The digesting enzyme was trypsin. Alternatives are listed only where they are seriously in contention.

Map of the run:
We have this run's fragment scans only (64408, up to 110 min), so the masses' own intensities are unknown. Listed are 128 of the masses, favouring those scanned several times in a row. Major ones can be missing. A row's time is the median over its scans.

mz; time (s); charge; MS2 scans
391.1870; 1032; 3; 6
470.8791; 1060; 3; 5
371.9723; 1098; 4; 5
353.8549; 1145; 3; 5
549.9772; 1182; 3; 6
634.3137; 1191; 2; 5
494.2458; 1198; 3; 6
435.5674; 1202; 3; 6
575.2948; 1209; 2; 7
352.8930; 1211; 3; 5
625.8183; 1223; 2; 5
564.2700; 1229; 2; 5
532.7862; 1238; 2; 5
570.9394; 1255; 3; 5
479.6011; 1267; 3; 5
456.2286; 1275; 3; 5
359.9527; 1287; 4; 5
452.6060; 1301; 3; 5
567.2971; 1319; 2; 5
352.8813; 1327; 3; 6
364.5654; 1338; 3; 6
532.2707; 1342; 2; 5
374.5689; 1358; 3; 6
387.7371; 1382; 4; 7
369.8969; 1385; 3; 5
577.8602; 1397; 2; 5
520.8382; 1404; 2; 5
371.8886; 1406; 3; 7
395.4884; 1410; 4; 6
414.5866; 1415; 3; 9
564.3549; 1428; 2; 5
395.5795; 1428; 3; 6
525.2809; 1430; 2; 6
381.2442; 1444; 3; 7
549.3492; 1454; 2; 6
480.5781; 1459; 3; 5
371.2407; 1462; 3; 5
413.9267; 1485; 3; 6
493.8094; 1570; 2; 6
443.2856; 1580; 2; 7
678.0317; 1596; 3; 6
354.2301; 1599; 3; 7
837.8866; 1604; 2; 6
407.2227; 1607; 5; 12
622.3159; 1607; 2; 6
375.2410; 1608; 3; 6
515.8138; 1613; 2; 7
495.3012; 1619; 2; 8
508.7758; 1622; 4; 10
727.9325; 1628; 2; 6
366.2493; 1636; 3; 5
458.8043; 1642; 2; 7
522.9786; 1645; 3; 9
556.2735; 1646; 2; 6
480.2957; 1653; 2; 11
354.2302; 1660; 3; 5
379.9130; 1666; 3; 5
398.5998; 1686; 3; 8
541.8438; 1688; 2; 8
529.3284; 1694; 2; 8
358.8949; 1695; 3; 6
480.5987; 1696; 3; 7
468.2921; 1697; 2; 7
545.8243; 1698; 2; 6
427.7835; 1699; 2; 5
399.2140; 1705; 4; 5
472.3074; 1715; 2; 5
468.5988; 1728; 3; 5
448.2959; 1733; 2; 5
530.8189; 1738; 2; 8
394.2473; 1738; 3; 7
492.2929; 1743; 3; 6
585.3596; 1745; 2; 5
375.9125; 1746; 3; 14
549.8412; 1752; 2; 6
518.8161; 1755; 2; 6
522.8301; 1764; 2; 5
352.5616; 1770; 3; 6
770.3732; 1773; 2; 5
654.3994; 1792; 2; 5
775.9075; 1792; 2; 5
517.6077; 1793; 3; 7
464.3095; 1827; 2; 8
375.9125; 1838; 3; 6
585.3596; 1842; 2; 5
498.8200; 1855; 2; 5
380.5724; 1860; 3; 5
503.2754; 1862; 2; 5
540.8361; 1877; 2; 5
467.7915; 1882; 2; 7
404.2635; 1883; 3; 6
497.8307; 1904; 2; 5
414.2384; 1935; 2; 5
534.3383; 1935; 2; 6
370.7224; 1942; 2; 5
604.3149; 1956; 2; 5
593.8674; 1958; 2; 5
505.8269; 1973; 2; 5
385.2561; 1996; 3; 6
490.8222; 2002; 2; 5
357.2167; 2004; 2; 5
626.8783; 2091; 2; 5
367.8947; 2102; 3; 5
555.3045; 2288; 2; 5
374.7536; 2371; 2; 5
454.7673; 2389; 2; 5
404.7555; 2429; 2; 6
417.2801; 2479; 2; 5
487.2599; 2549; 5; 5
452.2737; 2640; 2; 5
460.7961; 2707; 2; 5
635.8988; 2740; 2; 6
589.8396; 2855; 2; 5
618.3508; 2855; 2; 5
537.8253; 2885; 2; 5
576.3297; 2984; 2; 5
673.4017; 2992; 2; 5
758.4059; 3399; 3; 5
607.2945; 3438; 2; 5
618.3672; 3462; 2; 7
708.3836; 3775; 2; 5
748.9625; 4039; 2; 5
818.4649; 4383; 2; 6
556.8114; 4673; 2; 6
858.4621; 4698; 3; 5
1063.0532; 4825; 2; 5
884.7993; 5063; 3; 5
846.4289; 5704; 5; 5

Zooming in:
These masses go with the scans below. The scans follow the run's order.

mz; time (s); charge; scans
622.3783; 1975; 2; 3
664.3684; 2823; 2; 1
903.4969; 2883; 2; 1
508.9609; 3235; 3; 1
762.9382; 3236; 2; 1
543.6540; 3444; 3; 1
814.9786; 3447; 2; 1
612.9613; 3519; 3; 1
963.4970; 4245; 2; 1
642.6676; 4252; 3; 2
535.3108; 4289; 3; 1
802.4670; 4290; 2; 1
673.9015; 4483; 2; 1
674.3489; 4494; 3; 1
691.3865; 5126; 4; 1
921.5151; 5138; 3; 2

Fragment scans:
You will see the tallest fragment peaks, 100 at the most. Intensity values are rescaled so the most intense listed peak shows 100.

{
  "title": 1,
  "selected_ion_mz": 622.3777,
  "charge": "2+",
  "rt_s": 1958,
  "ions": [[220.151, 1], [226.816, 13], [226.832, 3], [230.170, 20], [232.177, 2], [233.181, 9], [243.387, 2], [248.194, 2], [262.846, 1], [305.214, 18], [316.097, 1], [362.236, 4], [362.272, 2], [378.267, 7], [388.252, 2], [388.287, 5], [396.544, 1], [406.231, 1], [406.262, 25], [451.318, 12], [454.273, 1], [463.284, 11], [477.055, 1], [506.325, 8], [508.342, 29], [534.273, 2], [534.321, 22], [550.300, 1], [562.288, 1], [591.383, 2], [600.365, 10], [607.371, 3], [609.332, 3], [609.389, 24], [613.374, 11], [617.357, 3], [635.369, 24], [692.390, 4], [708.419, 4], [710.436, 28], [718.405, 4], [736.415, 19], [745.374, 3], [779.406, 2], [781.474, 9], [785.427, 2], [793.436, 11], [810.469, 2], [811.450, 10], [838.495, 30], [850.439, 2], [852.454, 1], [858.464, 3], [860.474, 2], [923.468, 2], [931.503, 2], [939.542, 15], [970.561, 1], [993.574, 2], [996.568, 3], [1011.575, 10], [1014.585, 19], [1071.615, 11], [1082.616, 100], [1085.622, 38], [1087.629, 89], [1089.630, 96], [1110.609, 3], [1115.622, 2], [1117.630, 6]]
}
Match: [+304.2071]-TGATTGK[+304.2071], 0.99
What each peak is:
* 451.318 = y1
* 508.342 = y2
* 609.389 = y3
* 710.436 = y4
* 781.474 = y5
* 838.495 = y6
* 406.262 = b1
* 463.284 = b2
* 534.321 = b3
* 635.369 = b4
* 736.415 = b5
* 793.436 = b6
* 591.383 = y3-18
* 617.357 = b4-18
* 718.405 = b5-18
* 378.267 = a1
* 506.325 = a3
* 607.371 = a4
* 708.419 = a5
* 613.374 = precursor-18^2+
* 305.214 = cleaved tag

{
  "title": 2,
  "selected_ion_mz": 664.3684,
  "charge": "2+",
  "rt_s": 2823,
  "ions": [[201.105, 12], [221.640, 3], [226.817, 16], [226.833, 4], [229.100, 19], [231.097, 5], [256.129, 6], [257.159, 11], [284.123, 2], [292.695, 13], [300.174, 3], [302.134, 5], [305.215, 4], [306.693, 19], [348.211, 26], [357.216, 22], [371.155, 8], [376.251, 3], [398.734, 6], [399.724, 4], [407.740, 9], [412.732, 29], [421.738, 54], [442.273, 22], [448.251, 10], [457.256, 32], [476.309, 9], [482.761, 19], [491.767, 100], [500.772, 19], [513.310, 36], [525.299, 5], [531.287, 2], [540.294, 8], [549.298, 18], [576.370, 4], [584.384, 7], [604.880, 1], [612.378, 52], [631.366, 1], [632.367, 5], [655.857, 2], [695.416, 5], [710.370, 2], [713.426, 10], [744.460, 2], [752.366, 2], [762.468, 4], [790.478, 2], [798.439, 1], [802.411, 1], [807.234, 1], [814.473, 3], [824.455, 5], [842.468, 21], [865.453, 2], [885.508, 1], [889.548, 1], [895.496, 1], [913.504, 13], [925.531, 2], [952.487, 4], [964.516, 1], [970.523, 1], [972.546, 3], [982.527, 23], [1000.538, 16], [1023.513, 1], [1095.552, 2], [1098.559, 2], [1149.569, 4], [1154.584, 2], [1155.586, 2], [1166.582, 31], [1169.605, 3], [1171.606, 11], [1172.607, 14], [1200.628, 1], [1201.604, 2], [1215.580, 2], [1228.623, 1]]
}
Match: [+304.2071]-ASLSVYNNR, 0.90
What each peak is:
* 752.366 = y6
* 865.453 = y7
* 952.487 = y8
* 376.251 = b1
* 576.370 = b3
* 762.468 = b5
* 925.531 = b6
* 744.460 = b5-18
* 655.857 = precursor-17^2+
* 305.215 = cleaved tag

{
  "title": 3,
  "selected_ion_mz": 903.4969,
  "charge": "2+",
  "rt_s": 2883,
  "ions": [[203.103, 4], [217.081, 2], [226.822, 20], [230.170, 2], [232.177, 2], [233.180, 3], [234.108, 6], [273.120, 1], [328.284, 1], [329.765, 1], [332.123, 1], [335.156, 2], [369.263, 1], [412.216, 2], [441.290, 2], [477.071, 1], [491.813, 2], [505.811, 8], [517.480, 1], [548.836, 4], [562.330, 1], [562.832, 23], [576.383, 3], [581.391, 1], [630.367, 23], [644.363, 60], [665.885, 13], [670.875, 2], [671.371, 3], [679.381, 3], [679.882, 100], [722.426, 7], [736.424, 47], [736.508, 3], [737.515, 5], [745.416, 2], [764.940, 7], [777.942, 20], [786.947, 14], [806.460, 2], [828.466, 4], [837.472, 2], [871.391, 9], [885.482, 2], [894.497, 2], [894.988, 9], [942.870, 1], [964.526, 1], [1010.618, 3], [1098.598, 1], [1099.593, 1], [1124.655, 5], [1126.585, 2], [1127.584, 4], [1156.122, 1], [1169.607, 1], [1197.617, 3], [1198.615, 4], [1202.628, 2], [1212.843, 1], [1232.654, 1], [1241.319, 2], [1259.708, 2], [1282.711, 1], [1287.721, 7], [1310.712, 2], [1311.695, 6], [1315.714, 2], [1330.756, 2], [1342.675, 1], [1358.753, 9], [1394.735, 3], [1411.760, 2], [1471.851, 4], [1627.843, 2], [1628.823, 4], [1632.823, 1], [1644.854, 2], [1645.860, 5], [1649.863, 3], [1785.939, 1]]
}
Match: [+304.2071]-K[+304.2071]GSENYALTTN, 0.99
What each peak is:
* 234.108 = y2
* 335.156 = y3
* 737.515 = b1
* 1010.618 = b4
* 1124.655 = b5
* 562.832 = b5^2+
* 1287.721 = b6
* 644.363 = b6^2+
* 1358.753 = b7
* 679.882 = b7^2+
* 1471.851 = b8
* 736.424 = b8^2+
* 786.947 = b9^2+
* 837.472 = b10^2+
* 217.081 = y2-17
* 670.875 = b7-18^2+
* 671.371 = b7-17^2+
* 777.942 = b9-18^2+
* 828.466 = b10-18^2+
* 1330.756 = a7
* 894.497 = precursor-18^2+
* 894.988 = precursor-17^2+
* 203.103 = int TT

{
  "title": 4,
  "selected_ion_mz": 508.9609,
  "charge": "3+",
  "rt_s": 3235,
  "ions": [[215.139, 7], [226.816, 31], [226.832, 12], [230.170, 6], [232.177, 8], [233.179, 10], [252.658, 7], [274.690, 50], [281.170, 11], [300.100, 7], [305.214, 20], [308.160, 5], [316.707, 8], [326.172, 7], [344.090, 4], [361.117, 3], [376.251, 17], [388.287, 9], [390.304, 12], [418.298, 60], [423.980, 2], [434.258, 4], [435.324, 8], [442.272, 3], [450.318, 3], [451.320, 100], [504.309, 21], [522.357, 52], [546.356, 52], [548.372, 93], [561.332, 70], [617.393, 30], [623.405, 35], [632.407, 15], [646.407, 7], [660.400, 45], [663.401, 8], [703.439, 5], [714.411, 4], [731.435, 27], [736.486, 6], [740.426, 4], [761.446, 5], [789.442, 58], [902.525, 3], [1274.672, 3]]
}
Match: [+304.2071]-IQANMDPK[+304.2071], 0.99
What each peak is:
* 451.320 = y1
* 548.372 = y2
* 274.690 = y2^2+
* 663.401 = y3
* 418.298 = b1
* 546.356 = b2
* 617.393 = b3
* 731.435 = b4
* 714.411 = b4-17
* 390.304 = a1
* 703.439 = a4
* 361.117 = int NMD
* 305.214 = cleaved tag

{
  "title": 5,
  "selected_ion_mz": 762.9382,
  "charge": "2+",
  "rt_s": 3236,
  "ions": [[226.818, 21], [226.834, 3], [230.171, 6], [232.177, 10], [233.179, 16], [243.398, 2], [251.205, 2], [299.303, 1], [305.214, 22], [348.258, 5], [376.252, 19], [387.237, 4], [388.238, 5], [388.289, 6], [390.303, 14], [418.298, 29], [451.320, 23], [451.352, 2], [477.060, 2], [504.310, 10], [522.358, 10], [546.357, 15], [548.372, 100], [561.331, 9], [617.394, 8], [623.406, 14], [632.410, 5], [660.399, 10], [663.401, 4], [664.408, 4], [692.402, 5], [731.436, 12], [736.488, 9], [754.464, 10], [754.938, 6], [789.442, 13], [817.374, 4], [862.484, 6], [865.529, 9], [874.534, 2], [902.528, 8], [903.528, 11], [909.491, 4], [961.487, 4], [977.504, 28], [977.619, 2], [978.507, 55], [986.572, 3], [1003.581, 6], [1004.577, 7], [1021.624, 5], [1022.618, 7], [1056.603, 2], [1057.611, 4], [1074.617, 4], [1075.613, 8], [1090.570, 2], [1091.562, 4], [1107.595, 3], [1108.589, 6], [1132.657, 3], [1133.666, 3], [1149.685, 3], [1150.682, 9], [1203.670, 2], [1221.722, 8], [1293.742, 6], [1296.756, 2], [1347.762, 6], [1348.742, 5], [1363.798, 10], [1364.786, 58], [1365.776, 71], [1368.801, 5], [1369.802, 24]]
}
The same neutral mass as scan 4, in a different charge state and at about the same time. Shared peaks include scan 4's b1, b2, b3, b4, y1, y2 and y3.
Match: [+304.2071]-IQANMDPK[+304.2071], 0.99
What each peak is:
* 451.320 = y1
* 548.372 = y2
* 663.401 = y3
* 418.298 = b1
* 546.357 = b2
* 617.394 = b3
* 731.436 = b4
* 862.484 = b5
* 977.504 = b6
* 390.303 = a1
* 305.214 = cleaved tag

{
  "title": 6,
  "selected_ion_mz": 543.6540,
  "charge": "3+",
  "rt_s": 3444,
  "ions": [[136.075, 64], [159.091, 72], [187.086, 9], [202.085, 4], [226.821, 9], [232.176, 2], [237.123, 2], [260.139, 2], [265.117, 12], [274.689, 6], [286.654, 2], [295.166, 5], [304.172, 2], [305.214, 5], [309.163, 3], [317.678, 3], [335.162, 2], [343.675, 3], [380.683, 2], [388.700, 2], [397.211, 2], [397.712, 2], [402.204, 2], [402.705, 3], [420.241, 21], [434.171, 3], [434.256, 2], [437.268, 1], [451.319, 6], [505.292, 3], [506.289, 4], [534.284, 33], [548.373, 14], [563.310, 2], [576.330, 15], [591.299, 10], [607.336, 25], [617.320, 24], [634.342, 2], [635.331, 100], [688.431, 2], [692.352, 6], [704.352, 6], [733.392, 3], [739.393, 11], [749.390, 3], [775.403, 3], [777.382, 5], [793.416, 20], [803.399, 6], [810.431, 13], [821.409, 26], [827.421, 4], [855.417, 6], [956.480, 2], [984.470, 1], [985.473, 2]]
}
Match: [+304.2071]-EAAYALGTPK[+304.2071], 0.99
What each peak is:
* 451.319 = y1
* 548.373 = y2
* 274.689 = y2^2+
* 434.256 = b1
* 505.292 = b2
* 576.330 = b3
* 739.393 = b4
* 810.431 = b5
* 688.431 = y4-18
* 437.268 = y6-17^2+
* 136.075 = imm. Y
* 305.214 = cleaved tag

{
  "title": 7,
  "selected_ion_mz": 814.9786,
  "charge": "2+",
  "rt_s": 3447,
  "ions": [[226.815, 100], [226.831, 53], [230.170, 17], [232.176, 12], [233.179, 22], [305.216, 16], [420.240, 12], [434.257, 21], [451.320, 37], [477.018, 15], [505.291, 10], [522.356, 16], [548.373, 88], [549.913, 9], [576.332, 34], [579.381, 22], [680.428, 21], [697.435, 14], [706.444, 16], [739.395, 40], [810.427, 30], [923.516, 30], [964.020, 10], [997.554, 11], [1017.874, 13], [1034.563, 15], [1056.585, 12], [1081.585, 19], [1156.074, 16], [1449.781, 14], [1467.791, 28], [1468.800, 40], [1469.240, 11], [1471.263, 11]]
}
Same neutral mass as scan 6, in a different charge state and at about the same time. Recurring here: scan 6's b1, b2, b3, b4, b5, y1 and y2.
Match: [+304.2071]-EAAYALGTPK[+304.2071], 0.99
What each peak is:
* 451.320 = y1
* 548.373 = y2
* 706.444 = y4
* 434.257 = b1
* 505.291 = b2
* 576.332 = b3
* 739.395 = b4
* 810.427 = b5
* 923.516 = b6
* 1081.585 = b8
* 305.216 = cleaved tag

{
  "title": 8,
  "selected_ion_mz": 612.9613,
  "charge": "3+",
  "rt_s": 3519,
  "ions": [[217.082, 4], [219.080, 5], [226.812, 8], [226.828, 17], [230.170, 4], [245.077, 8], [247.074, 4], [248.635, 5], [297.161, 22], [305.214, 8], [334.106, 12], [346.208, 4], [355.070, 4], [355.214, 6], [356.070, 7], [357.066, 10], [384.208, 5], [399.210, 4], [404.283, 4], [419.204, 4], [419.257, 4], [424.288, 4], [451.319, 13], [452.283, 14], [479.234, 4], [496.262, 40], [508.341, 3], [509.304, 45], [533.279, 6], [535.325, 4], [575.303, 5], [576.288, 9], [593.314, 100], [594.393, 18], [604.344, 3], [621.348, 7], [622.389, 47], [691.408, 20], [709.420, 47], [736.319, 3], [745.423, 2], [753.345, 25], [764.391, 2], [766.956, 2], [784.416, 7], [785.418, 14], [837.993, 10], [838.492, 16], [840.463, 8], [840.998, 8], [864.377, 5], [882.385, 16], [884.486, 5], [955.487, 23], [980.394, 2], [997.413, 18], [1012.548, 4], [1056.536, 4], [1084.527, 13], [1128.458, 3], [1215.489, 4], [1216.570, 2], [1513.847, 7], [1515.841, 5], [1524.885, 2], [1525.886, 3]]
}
Match: [+304.2071]-FGISMDEC[+57.0215]PPSHR, 0.99
What each peak is:
* 399.210 = y3
* 496.262 = y4
* 248.635 = y4^2+
* 593.314 = y5
* 297.161 = y5^2+
* 753.345 = y6
* 882.385 = y7
* 997.413 = y8
* 1128.458 = y9
* 1215.489 = y10
* 452.283 = b1
* 509.304 = b2
* 622.389 = b3
* 709.420 = b4
* 840.463 = b5
* 955.487 = b6
* 1084.527 = b7
* 479.234 = y4-17
* 575.303 = y5-18
* 576.288 = y5-17
* 736.319 = y6-17
* 864.377 = y7-18
* 980.394 = y8-17
* 691.408 = b4-18
* 424.288 = a1
* 594.393 = a3
* 1056.536 = a7
* 217.082 = int DE-28
* 219.080 = int SM
* 245.077 = int DE
* 247.074 = int MD
* 334.106 = int SMD
* 419.204 = int PPSH
* 305.214 = cleaved tag

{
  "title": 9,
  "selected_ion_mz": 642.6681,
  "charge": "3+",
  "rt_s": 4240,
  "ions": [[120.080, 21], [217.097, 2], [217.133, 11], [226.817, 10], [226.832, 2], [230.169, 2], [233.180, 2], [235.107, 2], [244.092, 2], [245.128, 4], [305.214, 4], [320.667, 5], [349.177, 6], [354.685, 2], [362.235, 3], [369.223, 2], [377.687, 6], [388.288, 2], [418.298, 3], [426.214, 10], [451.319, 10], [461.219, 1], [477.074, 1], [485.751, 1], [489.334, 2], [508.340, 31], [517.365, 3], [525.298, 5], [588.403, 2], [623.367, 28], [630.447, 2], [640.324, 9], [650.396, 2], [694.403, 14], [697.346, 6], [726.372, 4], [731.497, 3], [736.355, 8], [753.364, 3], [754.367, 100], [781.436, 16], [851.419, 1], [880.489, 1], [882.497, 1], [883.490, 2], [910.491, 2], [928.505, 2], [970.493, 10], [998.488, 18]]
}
Match: [+304.2071]-GYDGGPFFSADGK[+304.2071], 0.99
What each peak is:
* 451.319 = y1
* 508.340 = y2
* 623.367 = y3
* 694.403 = y4
* 781.436 = y5
* 928.505 = y6
* 362.235 = b1
* 525.298 = b2
* 640.324 = b3
* 697.346 = b4
* 754.367 = b5
* 851.419 = b6
* 998.488 = b7
* 910.491 = y6-18
* 736.355 = b5-18
* 726.372 = a5
* 970.493 = a7
* 217.097 = int FS-18
* 217.133 = int PF-28
* 235.107 = int FS
* 244.092 = int ADG
* 245.128 = int PF
* 120.080 = imm. F
* 305.214 = cleaved tag

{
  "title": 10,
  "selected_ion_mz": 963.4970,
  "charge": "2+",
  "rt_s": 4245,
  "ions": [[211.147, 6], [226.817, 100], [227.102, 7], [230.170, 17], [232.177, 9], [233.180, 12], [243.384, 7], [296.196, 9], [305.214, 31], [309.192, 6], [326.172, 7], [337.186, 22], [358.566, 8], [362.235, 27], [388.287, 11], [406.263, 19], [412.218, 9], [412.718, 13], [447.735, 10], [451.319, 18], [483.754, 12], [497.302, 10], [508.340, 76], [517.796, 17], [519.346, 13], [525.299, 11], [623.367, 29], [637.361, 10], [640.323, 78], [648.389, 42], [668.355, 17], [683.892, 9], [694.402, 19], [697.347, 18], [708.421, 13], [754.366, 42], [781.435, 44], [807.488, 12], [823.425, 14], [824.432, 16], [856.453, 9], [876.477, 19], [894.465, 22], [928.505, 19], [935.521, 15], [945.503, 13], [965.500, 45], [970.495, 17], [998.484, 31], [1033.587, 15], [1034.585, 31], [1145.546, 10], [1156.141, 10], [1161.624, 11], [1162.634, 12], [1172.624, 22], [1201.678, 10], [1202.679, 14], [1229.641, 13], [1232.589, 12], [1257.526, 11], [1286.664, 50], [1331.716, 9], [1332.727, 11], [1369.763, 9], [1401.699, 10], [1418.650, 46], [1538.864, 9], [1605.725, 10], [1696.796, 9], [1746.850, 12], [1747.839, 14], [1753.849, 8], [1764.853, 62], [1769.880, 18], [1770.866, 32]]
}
The same neutral mass as scan 9, at another charge and at about the same time. Shared peaks include scan 9's b5, b7, y1, y2, y3, y4, y5 and y6.
Match: [+304.2071]-GYDGGPFFSADGK[+304.2071], 0.99
What each peak is:
* 451.319 = y1
* 508.340 = y2
* 623.367 = y3
* 694.402 = y4
* 781.435 = y5
* 928.505 = y6
* 1172.624 = y8
* 1229.641 = y9
* 1286.664 = y10
* 1401.699 = y11
* 362.235 = b1
* 525.299 = b2
* 640.323 = b3
* 697.347 = b4
* 754.366 = b5
* 998.484 = b7
* 1145.546 = b8
* 1232.589 = b9
* 1418.650 = b11
* 497.302 = a2
* 970.495 = a7
* 305.214 = cleaved tag

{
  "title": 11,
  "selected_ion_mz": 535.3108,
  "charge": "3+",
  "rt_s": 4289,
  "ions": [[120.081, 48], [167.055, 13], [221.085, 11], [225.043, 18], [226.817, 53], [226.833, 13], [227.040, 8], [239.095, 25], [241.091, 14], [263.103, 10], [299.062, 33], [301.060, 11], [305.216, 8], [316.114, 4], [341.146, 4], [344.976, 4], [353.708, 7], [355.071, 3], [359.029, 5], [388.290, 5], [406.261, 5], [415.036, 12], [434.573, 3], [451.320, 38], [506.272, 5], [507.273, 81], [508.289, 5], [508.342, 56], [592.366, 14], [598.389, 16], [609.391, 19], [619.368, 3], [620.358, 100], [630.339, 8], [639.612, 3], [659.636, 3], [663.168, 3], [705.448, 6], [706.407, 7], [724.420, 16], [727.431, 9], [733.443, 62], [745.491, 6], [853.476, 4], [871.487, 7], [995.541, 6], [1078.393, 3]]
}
Match: [+304.2071]-SDILFDTGK[+304.2071], 0.99
What each peak is:
* 451.320 = y1
* 508.342 = y2
* 609.391 = y3
* 724.420 = y4
* 871.487 = y5
* 507.273 = b2
* 620.358 = b3
* 733.443 = b4
* 995.541 = b6
* 706.407 = y4-18
* 353.708 = y4-18^2+
* 853.476 = y5-18
* 592.366 = a3
* 705.448 = a4
* 263.103 = int FD
* 120.081 = imm. F
* 305.216 = cleaved tag

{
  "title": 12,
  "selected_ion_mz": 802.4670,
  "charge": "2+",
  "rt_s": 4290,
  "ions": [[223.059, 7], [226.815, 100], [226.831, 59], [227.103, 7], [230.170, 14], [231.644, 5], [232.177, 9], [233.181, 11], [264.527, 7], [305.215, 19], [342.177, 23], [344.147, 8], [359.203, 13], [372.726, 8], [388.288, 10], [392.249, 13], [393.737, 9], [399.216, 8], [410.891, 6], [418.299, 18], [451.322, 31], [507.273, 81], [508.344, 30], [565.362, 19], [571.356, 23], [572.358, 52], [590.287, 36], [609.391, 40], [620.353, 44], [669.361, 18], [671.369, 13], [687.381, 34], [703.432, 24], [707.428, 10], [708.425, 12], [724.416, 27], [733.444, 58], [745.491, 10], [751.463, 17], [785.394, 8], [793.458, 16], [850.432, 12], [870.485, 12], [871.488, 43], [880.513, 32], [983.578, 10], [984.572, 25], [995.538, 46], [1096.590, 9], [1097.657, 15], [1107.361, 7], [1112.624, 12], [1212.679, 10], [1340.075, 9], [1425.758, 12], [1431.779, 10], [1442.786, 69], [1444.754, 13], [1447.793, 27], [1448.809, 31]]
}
The same neutral mass as scan 11, at another charge and at about the same time. Recurring here: that scan's b3, b4, b6, y1, y2, y3, y4 and y5.
Match: [+304.2071]-SDILFDTGK[+304.2071], 0.90
What each peak is:
* 451.322 = y1
* 508.344 = y2
* 609.391 = y3
* 724.416 = y4
* 871.488 = y5
* 984.572 = y6
* 1097.657 = y7
* 1212.679 = y8
* 392.249 = b1
* 507.273 = b2
* 620.353 = b3
* 733.444 = b4
* 880.513 = b5
* 995.538 = b6
* 1096.590 = b7
* 793.458 = precursor-18^2+
* 305.215 = cleaved tag
Further peaks fit a co-eluting peptide: [+304.2071]-LTSTYLENPETVSVNK[+304.2071], 3+, precursor 801.78. Ions: y2 565.362, b4 707.428, y4 751.463, b6 983.578, b7 1112.624

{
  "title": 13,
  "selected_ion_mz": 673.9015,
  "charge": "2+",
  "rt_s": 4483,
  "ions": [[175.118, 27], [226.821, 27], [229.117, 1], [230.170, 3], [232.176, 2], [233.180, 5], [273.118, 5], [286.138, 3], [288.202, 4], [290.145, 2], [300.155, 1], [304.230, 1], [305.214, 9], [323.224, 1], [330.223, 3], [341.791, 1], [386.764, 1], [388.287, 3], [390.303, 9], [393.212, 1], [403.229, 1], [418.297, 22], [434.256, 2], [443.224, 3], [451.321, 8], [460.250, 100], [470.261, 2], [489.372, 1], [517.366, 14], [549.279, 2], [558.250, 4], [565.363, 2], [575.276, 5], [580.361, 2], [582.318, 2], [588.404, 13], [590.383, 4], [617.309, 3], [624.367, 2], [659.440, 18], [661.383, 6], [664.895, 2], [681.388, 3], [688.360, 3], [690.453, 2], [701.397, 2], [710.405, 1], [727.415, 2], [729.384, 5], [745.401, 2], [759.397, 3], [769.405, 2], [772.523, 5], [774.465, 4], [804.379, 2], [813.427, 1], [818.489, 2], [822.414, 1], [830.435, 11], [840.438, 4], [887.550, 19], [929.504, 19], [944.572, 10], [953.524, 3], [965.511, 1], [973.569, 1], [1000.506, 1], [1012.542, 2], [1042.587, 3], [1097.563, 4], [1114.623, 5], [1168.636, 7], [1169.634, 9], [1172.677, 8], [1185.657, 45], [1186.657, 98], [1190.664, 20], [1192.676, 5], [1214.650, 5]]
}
Match: [+304.2071]-LVAAIDGIDR, 0.99
What each peak is:
* 175.118 = y1
* 290.145 = y2
* 403.229 = y3
* 460.250 = y4
* 575.276 = y5
* 688.360 = y6
* 759.397 = y7
* 830.435 = y8
* 929.504 = y9
* 418.297 = b1
* 517.366 = b2
* 588.404 = b3
* 659.440 = b4
* 772.523 = b5
* 887.550 = b6
* 944.572 = b7
* 1172.677 = b9
* 273.118 = y2-17
* 443.224 = y4-17
* 558.250 = y5-17
* 390.303 = a1
* 489.372 = a2
* 664.895 = precursor-18^2+
* 229.117 = int ID
* 286.138 = int IDG
* 300.155 = int AID
* 305.214 = cleaved tag
Further peaks fit a co-eluting peptide: [+304.2071]-GGYFPVPPVDSAQDIR, 3+, precursor 674.69. Ions: y2 288.202, b3 582.318, b4 729.384, y7 804.379, y9 1000.506

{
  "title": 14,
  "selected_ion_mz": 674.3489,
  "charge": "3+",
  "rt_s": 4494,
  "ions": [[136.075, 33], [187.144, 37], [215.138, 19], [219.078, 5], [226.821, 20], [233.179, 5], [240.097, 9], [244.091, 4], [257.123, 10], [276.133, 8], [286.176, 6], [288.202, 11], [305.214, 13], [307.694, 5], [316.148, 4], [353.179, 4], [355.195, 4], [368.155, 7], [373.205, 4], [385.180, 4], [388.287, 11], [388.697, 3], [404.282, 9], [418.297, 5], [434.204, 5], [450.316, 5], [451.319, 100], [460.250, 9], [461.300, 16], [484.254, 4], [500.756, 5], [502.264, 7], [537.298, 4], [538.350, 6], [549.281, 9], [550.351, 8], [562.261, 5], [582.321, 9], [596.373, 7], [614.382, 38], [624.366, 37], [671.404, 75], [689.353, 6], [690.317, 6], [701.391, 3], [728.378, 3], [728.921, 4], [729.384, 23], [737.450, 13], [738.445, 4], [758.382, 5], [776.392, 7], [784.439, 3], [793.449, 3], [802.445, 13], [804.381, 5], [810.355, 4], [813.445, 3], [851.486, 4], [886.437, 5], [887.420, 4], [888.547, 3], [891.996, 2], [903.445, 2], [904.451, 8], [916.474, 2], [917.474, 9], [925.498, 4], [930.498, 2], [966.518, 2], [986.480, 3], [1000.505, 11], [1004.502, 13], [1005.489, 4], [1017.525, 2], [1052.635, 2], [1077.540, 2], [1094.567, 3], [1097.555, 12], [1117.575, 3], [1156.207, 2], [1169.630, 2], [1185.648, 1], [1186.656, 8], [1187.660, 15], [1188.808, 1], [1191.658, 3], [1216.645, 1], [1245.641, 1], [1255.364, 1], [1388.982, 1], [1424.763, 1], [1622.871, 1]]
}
Match: TIASFQQQLSDMGYK[+304.2071], 0.99
What each peak is:
* 451.319 = y1
* 614.382 = y2
* 307.694 = y2^2+
* 671.404 = y3
* 802.445 = y4
* 917.474 = y5
* 1004.502 = y6
* 1245.641 = y8
* 215.138 = b2
* 286.176 = b3
* 373.205 = b4
* 776.392 = b7
* 904.451 = b8
* 1017.525 = b9
* 596.373 = y2-18
* 355.195 = b4-18
* 502.264 = b5-18
* 758.382 = b7-18
* 886.437 = b8-18
* 887.420 = b8-17
* 1000.505 = b9-17
* 187.144 = a2
* 257.123 = int QQ
* 276.133 = int FQ
* 316.148 = int LSD
* 385.180 = int QQQ
* 434.204 = int ASFQ
* 136.075 = imm. Y
* 305.214 = cleaved tag

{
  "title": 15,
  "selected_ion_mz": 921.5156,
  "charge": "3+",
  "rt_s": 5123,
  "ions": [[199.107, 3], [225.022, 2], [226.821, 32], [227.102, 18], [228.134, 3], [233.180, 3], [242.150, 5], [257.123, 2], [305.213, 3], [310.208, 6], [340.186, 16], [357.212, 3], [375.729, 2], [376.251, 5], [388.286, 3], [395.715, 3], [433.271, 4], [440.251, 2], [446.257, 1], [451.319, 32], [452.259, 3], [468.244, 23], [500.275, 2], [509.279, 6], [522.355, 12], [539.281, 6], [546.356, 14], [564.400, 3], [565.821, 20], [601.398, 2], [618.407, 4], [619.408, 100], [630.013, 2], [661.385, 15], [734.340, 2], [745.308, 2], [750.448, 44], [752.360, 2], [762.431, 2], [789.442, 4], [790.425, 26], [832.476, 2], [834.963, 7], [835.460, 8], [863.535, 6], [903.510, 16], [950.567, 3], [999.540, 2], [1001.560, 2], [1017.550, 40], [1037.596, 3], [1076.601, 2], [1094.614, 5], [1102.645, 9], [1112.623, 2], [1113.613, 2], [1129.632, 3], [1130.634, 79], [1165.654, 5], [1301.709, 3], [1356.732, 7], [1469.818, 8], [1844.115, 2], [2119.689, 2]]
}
Match: [+304.2071]-AGLN[+0.9840]EINLPELQAGSSIMPAK[+304.2071], 0.99
What each peak is:
* 451.319 = y1
* 522.355 = y2
* 619.408 = y3
* 310.208 = y3^2+
* 750.448 = y4
* 375.729 = y4^2+
* 863.535 = y5
* 950.567 = y6
* 1037.596 = y7
* 1094.614 = y8
* 1165.654 = y9
* 376.251 = b1
* 433.271 = b2
* 546.356 = b3
* 661.385 = b4
* 790.425 = b5
* 903.510 = b6
* 1017.550 = b7
* 1130.634 = b8
* 1356.732 = b10
* 1469.818 = b11
* 601.398 = y3-18
* 1076.601 = y8-18
* 999.540 = b7-18
* 1112.623 = b8-18
* 1113.613 = b8-17
* 762.431 = a5
* 1102.645 = a8
* 199.107 = int PE-28
* 227.102 = int PE
* 228.134 = int IN
* 242.150 = int LQ
* 257.123 = int QAG
* 340.186 = int LPE
* 468.244 = int PELQ
* 539.281 = int PELQA
* 305.213 = cleaved tag

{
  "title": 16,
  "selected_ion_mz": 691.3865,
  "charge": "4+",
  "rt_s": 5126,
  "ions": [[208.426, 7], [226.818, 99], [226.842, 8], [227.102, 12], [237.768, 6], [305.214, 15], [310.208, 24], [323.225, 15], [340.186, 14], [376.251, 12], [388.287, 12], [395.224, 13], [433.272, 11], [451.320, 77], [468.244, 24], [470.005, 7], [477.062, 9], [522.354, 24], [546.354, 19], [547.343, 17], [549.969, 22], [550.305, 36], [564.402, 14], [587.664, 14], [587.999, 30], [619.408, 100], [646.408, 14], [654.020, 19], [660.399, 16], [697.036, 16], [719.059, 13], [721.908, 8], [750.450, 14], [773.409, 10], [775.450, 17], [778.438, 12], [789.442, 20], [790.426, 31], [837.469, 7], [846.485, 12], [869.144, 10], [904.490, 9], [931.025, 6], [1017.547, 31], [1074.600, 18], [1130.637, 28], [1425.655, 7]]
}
The same neutral mass as scan 15, at another charge and at about the same time. A modification may sit on another residue here, which would move the fragments between the two sites. The peaks in common include that scan's b3, b7, b8, y1, y2, y3, y3^2+ and y4.
Match: [+304.2071]-AGLNEIN[+0.9840]LPELQAGSSIMPAK[+304.2071], 0.95
What each peak is:
* 451.320 = y1
* 522.354 = y2
* 619.408 = y3
* 310.208 = y3^2+
* 750.450 = y4
* 376.251 = b1
* 433.272 = b2
* 546.354 = b3
* 660.399 = b4
* 789.442 = b5
* 1017.547 = b7
* 1130.637 = b8
* 227.102 = int PE
* 340.186 = int LPE
* 468.244 = int PELQ
* 305.214 = cleaved tag

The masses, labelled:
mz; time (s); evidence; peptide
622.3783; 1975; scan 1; [+304.2071]-TGATTGK[+304.2071]
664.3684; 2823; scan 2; [+304.2071]-ASLSVYNNR
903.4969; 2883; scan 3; [+304.2071]-K[+304.2071]GSENYALTTN
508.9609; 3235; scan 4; [+304.2071]-IQANMDPK[+304.2071]
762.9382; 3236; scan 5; [+304.2071]-IQANMDPK[+304.2071]
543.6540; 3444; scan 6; [+304.2071]-EAAYALGTPK[+304.2071]
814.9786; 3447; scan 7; [+304.2071]-EAAYALGTPK[+304.2071]
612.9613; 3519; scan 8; [+304.2071]-FGISMDEC[+57.0215]PPSHR
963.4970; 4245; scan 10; [+304.2071]-GYDGGPFFSADGK[+304.2071]
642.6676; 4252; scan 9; [+304.2071]-GYDGGPFFSADGK[+304.2071]
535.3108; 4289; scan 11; [+304.2071]-SDILFDTGK[+304.2071]
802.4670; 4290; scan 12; [+304.2071]-SDILFDTGK[+304.2071]
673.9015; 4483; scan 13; [+304.2071]-LVAAIDGIDR
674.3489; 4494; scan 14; TIASFQQQLSDMGYK[+304.2071]
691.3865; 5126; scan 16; [+304.2071]-AGLNEIN[+0.9840]LPELQAGSSIMPAK[+304.2071]
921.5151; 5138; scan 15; [+304.2071]-AGLN[+0.9840]EINLPELQAGSSIMPAK[+304.2071]